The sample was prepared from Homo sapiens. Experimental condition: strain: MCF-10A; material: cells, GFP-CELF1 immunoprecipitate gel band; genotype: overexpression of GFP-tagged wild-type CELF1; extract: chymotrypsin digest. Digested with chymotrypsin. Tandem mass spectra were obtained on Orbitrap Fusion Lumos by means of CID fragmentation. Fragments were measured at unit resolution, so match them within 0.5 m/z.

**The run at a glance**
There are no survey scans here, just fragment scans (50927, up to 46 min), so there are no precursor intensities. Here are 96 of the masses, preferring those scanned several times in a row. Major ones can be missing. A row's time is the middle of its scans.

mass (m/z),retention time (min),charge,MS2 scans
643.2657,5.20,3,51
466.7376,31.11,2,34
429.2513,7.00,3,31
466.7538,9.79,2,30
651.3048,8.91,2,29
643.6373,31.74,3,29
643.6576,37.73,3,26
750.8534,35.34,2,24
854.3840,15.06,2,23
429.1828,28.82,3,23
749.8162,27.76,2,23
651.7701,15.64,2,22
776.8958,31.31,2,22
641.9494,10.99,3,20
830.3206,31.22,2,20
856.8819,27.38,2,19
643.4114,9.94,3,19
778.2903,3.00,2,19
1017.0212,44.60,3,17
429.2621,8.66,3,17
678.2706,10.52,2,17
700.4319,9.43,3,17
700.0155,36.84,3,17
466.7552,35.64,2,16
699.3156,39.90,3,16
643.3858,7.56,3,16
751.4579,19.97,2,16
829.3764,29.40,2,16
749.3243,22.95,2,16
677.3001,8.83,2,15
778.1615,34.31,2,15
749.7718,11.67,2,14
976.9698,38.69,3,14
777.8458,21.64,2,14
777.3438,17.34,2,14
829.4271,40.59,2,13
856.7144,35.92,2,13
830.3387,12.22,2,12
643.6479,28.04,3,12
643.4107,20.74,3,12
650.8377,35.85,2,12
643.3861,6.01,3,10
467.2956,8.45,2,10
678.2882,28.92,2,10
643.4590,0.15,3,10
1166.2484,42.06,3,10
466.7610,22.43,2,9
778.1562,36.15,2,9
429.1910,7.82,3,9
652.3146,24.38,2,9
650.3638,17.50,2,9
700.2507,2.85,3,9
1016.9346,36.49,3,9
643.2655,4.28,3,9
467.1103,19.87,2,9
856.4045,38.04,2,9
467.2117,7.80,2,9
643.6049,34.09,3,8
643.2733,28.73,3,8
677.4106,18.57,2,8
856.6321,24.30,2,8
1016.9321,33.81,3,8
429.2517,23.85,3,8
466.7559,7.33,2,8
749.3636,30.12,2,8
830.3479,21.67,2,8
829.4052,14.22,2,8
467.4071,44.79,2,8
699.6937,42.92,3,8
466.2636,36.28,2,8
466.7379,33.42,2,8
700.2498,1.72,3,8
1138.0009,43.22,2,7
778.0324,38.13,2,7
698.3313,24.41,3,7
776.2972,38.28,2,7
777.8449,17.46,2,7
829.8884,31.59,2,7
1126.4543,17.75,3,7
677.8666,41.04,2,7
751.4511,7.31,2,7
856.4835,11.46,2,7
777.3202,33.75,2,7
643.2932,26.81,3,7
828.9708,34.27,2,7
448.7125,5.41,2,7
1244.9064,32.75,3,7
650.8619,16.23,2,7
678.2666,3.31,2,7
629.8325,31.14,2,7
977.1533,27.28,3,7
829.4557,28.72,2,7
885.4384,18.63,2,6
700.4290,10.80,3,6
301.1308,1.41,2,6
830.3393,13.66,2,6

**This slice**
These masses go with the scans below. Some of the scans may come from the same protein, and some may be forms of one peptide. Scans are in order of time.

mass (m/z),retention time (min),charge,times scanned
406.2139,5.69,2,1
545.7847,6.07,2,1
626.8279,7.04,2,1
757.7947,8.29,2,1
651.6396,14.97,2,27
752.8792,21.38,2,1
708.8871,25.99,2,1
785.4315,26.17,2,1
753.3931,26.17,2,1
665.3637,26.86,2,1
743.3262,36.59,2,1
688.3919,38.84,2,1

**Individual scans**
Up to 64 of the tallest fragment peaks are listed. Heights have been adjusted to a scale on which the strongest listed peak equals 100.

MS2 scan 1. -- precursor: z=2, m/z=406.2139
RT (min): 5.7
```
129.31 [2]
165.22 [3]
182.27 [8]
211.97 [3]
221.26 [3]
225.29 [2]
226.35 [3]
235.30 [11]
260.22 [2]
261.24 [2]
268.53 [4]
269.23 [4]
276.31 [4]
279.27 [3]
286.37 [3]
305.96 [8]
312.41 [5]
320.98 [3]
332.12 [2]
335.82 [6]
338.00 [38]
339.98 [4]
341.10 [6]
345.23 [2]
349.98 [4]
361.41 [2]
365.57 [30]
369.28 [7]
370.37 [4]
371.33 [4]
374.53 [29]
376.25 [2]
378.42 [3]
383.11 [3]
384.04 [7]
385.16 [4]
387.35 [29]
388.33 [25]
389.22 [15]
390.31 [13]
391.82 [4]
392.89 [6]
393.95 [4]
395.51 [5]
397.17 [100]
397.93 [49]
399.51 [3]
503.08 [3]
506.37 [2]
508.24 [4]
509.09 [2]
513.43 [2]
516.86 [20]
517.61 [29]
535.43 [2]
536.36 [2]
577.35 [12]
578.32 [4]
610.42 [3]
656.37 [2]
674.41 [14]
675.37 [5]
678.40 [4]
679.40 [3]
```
Candidates:
1. HPAARM(ox)L [high, 98%]
Protein: T-complex protein 1 subunit delta (CCT4, P50991)
Assignments:
- 397.17: precursor-H2O++
- 338.00: y6++
- 674.41: y6
- 577.35: y5
- 235.30: b2
- 305.96: b3
- 675.37: y6 isotope
- 578.32: y5 isotope
- 279.27: y2
- 506.37: y4

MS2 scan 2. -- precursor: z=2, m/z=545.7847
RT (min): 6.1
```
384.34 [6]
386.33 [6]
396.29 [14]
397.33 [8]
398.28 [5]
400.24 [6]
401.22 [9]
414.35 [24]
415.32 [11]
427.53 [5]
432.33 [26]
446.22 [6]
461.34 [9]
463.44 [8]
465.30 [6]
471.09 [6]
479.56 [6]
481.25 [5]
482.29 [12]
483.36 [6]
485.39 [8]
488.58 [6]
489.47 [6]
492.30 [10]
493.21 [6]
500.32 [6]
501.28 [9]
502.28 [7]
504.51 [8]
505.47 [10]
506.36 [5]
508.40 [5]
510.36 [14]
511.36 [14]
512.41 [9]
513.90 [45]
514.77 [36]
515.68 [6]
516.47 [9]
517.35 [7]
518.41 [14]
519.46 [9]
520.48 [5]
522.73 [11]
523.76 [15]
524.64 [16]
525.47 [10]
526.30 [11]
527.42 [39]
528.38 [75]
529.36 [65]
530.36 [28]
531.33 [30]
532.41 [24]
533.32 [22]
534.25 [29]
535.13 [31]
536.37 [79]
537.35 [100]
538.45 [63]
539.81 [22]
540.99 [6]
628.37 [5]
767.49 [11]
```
Candidates: unknown

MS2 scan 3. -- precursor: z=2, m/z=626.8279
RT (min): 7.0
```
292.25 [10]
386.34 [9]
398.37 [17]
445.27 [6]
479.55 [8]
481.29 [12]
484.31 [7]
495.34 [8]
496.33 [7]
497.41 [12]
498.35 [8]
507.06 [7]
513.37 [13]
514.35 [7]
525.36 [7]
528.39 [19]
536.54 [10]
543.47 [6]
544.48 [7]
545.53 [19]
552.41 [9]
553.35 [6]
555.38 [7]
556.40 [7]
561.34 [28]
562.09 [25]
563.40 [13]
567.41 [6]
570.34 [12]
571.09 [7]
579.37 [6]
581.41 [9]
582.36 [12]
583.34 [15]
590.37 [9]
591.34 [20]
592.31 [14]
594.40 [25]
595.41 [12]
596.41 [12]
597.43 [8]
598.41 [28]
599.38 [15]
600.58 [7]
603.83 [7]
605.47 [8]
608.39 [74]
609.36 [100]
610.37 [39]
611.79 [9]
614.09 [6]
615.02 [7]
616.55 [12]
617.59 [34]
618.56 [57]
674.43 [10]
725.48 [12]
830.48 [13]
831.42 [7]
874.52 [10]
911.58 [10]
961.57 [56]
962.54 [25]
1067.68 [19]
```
Candidates:
1. YKSAEEREKL [high, 99%]
Protein: T-complex protein 1 subunit zeta (CCT6A, P40227)
Assignments:
- 961.57: y8
- 617.59: precursor-H2O++
- 561.34: b5-H2O or b9++
- 962.54: y8 isotope
- 528.39: y4-NH3
- 545.53: y4 or y9++
- 497.41: b8++
- 481.29: y8++
- 874.52: y7
- 292.25: b2
- 674.43: y5
- 579.37: b5

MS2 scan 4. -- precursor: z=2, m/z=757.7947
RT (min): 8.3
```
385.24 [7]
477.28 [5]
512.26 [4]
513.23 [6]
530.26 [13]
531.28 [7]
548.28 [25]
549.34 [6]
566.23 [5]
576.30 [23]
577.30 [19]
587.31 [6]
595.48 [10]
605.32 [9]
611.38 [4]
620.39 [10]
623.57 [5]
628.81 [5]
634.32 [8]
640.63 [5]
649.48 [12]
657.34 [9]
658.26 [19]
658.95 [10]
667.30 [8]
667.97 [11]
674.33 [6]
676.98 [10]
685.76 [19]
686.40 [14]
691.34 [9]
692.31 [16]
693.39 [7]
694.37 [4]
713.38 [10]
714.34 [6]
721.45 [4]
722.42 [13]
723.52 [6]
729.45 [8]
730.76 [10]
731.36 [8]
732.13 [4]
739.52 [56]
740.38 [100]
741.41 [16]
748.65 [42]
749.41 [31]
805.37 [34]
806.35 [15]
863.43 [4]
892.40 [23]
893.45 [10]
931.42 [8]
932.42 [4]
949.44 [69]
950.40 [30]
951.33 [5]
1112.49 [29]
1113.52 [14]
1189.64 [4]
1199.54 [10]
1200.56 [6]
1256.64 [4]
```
Candidates:
1. GSGGGSYGSGGGGGGHGSY [high, 99%]
Protein: Keratin, type II cytoskeletal 1 (KRT1, P04264) (or a close relative), a common contaminant
Assignments:
- 949.44: y12
- 748.65: precursor-H2O++
- 805.37: y10
- 950.40: y12 isotope
- 1112.49: y13
- 548.28: b7-H2O
- 892.40: y11
- 685.76: y17++
- 577.30: y6
- 692.31: b9-H2O
- 1113.52: y13 isotope
- 676.98: y17-H2O++
- 1199.54: y14
- 893.45: y11 isotope
- 605.32: b8-H2O
- 657.34: y16++
- 691.34: y8
- 667.30: b18++
- 634.32: y7
- 729.45: y18++
- 931.42: y12-H2O
- 385.24: b6-H2O
- 693.39: b9-H2O isotope
- 674.33: y8-NH3
- 1200.56: y14 isotope
- 549.34: b7-H2O isotope
- 628.81: y15++
- 566.23: b7
- 1256.64: y15
- 932.42: y12-H2O isotope
- 1189.64: b16
- 863.43: b12-H2O

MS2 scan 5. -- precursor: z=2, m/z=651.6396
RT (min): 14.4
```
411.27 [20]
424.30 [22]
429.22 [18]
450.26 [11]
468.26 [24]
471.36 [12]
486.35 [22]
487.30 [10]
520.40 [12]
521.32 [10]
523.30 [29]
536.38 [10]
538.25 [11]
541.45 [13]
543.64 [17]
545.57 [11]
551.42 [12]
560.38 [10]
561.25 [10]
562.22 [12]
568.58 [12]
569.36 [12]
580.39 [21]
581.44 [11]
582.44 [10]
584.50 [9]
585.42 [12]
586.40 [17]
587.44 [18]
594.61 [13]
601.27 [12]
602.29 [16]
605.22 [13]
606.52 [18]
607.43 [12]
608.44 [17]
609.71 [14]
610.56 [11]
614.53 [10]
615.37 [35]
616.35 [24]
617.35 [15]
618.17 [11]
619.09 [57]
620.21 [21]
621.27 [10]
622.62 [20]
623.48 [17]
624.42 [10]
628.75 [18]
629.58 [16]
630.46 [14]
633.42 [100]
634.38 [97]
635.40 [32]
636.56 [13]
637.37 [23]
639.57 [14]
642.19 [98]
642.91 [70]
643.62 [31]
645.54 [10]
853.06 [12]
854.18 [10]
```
Candidates: unknown

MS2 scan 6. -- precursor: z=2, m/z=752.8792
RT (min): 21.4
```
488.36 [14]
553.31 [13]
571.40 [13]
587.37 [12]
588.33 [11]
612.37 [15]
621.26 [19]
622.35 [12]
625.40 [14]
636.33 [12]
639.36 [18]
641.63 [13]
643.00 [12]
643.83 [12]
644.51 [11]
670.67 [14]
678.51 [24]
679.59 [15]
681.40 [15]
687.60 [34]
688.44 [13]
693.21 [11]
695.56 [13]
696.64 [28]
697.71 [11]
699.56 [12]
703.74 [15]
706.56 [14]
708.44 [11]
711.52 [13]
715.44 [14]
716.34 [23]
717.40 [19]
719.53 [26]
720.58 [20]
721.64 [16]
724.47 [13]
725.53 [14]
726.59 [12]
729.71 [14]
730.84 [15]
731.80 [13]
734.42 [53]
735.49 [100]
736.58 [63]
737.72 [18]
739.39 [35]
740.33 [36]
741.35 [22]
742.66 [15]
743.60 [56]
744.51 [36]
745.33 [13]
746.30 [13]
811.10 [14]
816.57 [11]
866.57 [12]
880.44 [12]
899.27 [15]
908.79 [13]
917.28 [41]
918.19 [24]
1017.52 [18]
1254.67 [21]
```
Candidates:
1. LHEMQIQHPTASL [high, 98%]
Protein: T-complex protein 1 subunit zeta (CCT6A, P40227)
Assignments:
- 743.60: precursor-H2O++
- 734.42: b6-H2O
- 687.60: b12++ or y12-H2O++
- 1254.67: y11
- 621.26: b5-H2O
- 639.36: b5
- 1017.52: b8
- 488.36: y5
- 625.40: y6
- 880.44: b7
- 866.57: y8

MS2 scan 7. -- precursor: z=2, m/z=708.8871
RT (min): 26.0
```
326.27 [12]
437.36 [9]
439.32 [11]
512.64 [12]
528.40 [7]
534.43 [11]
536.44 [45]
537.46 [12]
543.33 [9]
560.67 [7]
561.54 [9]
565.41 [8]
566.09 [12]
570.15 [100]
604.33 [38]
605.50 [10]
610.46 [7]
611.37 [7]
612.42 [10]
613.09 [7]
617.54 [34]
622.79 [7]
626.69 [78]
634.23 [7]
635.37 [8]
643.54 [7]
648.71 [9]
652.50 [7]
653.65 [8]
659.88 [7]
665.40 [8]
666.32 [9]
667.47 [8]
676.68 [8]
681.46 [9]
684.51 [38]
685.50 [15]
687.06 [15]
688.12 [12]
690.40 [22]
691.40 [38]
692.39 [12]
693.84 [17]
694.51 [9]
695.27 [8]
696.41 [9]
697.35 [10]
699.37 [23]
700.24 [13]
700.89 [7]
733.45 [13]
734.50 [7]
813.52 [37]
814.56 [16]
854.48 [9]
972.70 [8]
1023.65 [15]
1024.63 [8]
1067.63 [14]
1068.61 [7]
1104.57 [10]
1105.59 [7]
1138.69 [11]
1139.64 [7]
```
Candidates:
1. AIKKQDEPIDLF [high, 99%]
Protein: T-complex protein 1 subunit zeta (CCT6A, P40227)
Assignments:
- 570.15: b10++
- 626.69: b11++
- 684.51: b6
- 604.33: y5
- 813.52: b7
- 814.56: b7 isotope
- 685.50: b6 isotope
- 1023.65: b9
- 733.45: y6
- 1138.69: b10
- 605.50: y5 isotope
- 1104.57: y9
- 1024.63: b9 isotope
- 734.50: y6 isotope
- 1105.59: y9 isotope
- 1139.64: b10 isotope

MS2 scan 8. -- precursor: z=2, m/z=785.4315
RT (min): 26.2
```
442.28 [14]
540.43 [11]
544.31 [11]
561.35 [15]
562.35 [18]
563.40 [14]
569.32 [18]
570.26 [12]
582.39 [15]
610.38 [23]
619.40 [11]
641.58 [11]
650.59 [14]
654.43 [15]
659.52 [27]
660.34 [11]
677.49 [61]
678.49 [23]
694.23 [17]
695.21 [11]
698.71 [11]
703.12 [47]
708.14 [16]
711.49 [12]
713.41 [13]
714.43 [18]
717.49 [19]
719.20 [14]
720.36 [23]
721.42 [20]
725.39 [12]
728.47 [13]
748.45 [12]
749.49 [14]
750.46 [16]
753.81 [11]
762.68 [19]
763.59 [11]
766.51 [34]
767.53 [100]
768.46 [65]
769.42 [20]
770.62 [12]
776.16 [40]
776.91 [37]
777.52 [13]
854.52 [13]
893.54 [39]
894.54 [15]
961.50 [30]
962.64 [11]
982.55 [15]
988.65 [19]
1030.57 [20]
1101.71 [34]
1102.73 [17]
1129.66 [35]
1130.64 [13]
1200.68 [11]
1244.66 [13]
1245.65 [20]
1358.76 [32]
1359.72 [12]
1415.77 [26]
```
Candidates:
1. LQKGIHPTIISESF [high, 99%]
Protein: T-complex protein 1 subunit delta (CCT4, P50991)
Assignments:
- 677.49: b6
- 703.12: b13++
- 776.16: precursor-H2O++
- 893.54: y8
- 1101.71: b10
- 659.52: b6-H2O or b12++
- 678.49: b6 isotope
- 1030.57: y9
- 988.65: b9
- 1102.73: b10 isotope
- 894.54: y8 isotope
- 582.39: y5
- 540.43: b5
- 1200.68: y11

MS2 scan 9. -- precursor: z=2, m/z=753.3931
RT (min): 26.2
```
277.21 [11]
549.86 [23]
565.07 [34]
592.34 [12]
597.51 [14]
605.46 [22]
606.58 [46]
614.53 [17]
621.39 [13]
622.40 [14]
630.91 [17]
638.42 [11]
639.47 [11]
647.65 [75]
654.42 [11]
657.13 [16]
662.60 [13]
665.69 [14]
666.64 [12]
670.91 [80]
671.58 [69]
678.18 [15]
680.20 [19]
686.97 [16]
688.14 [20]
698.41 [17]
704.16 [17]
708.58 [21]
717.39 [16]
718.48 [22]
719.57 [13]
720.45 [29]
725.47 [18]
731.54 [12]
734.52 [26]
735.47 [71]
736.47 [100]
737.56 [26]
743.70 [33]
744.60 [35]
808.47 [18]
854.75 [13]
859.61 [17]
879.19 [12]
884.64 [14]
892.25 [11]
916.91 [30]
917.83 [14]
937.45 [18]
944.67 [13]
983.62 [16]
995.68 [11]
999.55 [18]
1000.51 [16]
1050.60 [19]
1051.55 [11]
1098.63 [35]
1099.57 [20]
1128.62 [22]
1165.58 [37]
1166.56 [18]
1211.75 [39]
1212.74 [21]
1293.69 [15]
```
Candidates:
1. VIKDIEREDIEF [high, 99%]
Protein: T-complex protein 1 subunit delta (CCT4, P50991)
Assignments:
- 670.91: b11++
- 647.65: y10++
- 606.58: b10++
- 1211.75: b10
- 1165.58: y9
- 1098.63: b9
- 744.60: precursor-H2O++
- 1212.74: b10 isotope
- 1099.57: b9 isotope
- 1050.60: y8
- 1166.56: y9 isotope
- 937.45: y7
- 808.47: y6
- 704.16: y11++
- 698.41: b6
- 983.62: b8
- 1293.69: y10
- 277.21: y2-H2O
- 1051.55: y8 isotope

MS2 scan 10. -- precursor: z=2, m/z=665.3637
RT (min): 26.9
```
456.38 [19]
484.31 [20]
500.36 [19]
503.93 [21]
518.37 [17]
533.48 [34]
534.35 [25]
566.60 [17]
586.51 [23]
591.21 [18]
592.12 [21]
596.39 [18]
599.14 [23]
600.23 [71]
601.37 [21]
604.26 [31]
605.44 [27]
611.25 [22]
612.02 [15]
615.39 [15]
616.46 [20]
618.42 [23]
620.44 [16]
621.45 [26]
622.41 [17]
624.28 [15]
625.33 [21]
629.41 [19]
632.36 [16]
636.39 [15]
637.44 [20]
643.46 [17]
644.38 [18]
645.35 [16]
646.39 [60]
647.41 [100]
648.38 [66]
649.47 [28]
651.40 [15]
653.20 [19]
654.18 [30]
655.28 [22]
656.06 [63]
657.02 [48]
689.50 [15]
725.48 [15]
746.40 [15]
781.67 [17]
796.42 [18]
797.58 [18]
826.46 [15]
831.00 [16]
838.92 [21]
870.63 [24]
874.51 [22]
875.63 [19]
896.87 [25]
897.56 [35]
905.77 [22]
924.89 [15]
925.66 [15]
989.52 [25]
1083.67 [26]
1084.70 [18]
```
Candidates:
1. KVIDPATATSVDL [high, 99%]
Protein: T-complex protein 1 subunit delta (CCT4, P50991)
Assignments:
- 656.06: precursor-H2O++
- 897.56: b9
- 1083.67: b11
- 989.52: y10
- 534.35: y5
- 874.51: y9
- 456.38: b4
- 796.42: b8
- 1084.70: b11 isotope
- 725.48: b7

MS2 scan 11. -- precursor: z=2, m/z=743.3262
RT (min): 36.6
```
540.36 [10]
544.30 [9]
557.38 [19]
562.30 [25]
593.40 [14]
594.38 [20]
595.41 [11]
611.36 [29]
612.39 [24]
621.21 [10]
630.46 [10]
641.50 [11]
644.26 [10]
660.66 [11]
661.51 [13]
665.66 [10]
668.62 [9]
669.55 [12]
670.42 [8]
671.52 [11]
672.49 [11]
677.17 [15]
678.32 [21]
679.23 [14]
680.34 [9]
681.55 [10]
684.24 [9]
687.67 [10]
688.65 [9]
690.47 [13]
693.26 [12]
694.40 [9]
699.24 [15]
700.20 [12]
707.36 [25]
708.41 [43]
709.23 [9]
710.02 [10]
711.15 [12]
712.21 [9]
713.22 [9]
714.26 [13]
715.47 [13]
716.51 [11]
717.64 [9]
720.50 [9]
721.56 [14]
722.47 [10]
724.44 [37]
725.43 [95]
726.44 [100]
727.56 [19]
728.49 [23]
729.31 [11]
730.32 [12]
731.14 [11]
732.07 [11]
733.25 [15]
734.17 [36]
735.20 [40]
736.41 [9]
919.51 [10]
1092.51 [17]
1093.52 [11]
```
Candidates:
1. GGGGFGGGGFGGGGIGGGGF [very low, 35%]
2. GGGFGGGGFGGGGIGGGGFG [very low, 15%]
3. GGFGGGGFGGGGIGGGGFGG [very low, 10%]
Different peptides fit this precursor.
Protein: Keratin, type II cytoskeletal 1 (KRT1, P04264) (or a close relative), a common contaminant, if the peptide is right
Assignments, assuming the first:
- 735.20: y10
- 734.17: precursor-H2O++
- 678.32: y9
- 1092.51: b15
- 733.25: b10-H2O
- 1093.52: b15 isotope
- 621.21: y8

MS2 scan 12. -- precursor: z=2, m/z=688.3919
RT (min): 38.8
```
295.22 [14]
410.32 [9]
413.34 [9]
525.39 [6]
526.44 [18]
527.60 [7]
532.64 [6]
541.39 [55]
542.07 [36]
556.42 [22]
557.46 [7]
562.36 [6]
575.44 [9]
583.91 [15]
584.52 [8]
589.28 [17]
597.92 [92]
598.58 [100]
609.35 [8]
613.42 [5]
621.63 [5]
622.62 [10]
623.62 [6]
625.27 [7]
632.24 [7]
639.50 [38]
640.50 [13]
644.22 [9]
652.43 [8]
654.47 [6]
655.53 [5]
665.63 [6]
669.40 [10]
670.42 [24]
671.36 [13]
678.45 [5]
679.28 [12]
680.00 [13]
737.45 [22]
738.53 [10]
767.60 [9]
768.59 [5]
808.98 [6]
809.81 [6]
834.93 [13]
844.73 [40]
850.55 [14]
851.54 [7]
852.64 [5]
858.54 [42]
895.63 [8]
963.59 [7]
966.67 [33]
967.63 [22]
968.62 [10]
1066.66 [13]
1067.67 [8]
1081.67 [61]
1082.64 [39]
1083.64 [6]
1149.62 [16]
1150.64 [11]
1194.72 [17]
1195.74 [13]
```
Candidates:
1. IIGELLKQADLY [high, 99%]
Protein: T-complex protein 1 subunit zeta (CCT6A, P40227) (or a close relative)
Assignments:
- 597.92: b11++
- 1081.67: b10
- 541.39: b10++
- 1082.64: b10 isotope
- 639.50: b6
- 966.67: b9
- 737.45: y6
- 967.63: b9 isotope
- 526.44: b5
- 1194.72: b11
- 1149.62: y10
- 850.55: y7
- 295.22: y2
- 640.50: b6 isotope
- 1195.74: b11 isotope
- 679.28: precursor-H2O++
- 1150.64: y10 isotope
- 738.53: y6 isotope
- 767.60: b7
- 413.34: b4
- 575.44: y10++
- 410.32: y3
- 609.35: y5
- 895.63: b8
- 527.60: b5 isotope
- 851.54: y7 isotope
- 963.59: y8
- 768.59: b7 isotope

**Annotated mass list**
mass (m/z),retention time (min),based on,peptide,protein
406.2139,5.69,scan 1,HPAARM(ox)L,CCT4
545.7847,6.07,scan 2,unknown,-
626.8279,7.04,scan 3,YKSAEEREKL,CCT6A
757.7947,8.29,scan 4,GSGGGSYGSGGGGGGHGSY,"KRT1 (or a close relative), a contaminant"
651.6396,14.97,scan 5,unknown,-
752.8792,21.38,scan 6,LHEMQIQHPTASL,CCT6A
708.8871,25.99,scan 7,AIKKQDEPIDLF,CCT6A
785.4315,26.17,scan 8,LQKGIHPTIISESF,CCT4
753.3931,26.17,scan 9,VIKDIEREDIEF,CCT4
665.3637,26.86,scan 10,KVIDPATATSVDL,CCT4
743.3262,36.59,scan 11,GGGGFGGGGFGGGGIGGGGF (only a guess),"KRT1 (or a close relative), a contaminant, if the peptide is right"
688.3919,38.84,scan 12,IIGELLKQADLY,CCT6A (or a close relative)

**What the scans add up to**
- Scans 1, 8, 9 and 10: 4 peptides of T-complex protein 1 subunit delta (CCT4, P50991). These scans cover residues 85-91, 124-137, 193-205 and 324-335 of its 539 residues.
- Scans 3, 6, 7 and 12: 4 peptides of T-complex protein 1 subunit zeta (CCT6A, P40227). These scans cover residues 64-76, 98-109, 178-189 and 250-259 of its 531 residues. 1 of the peptides could also come from a close relative.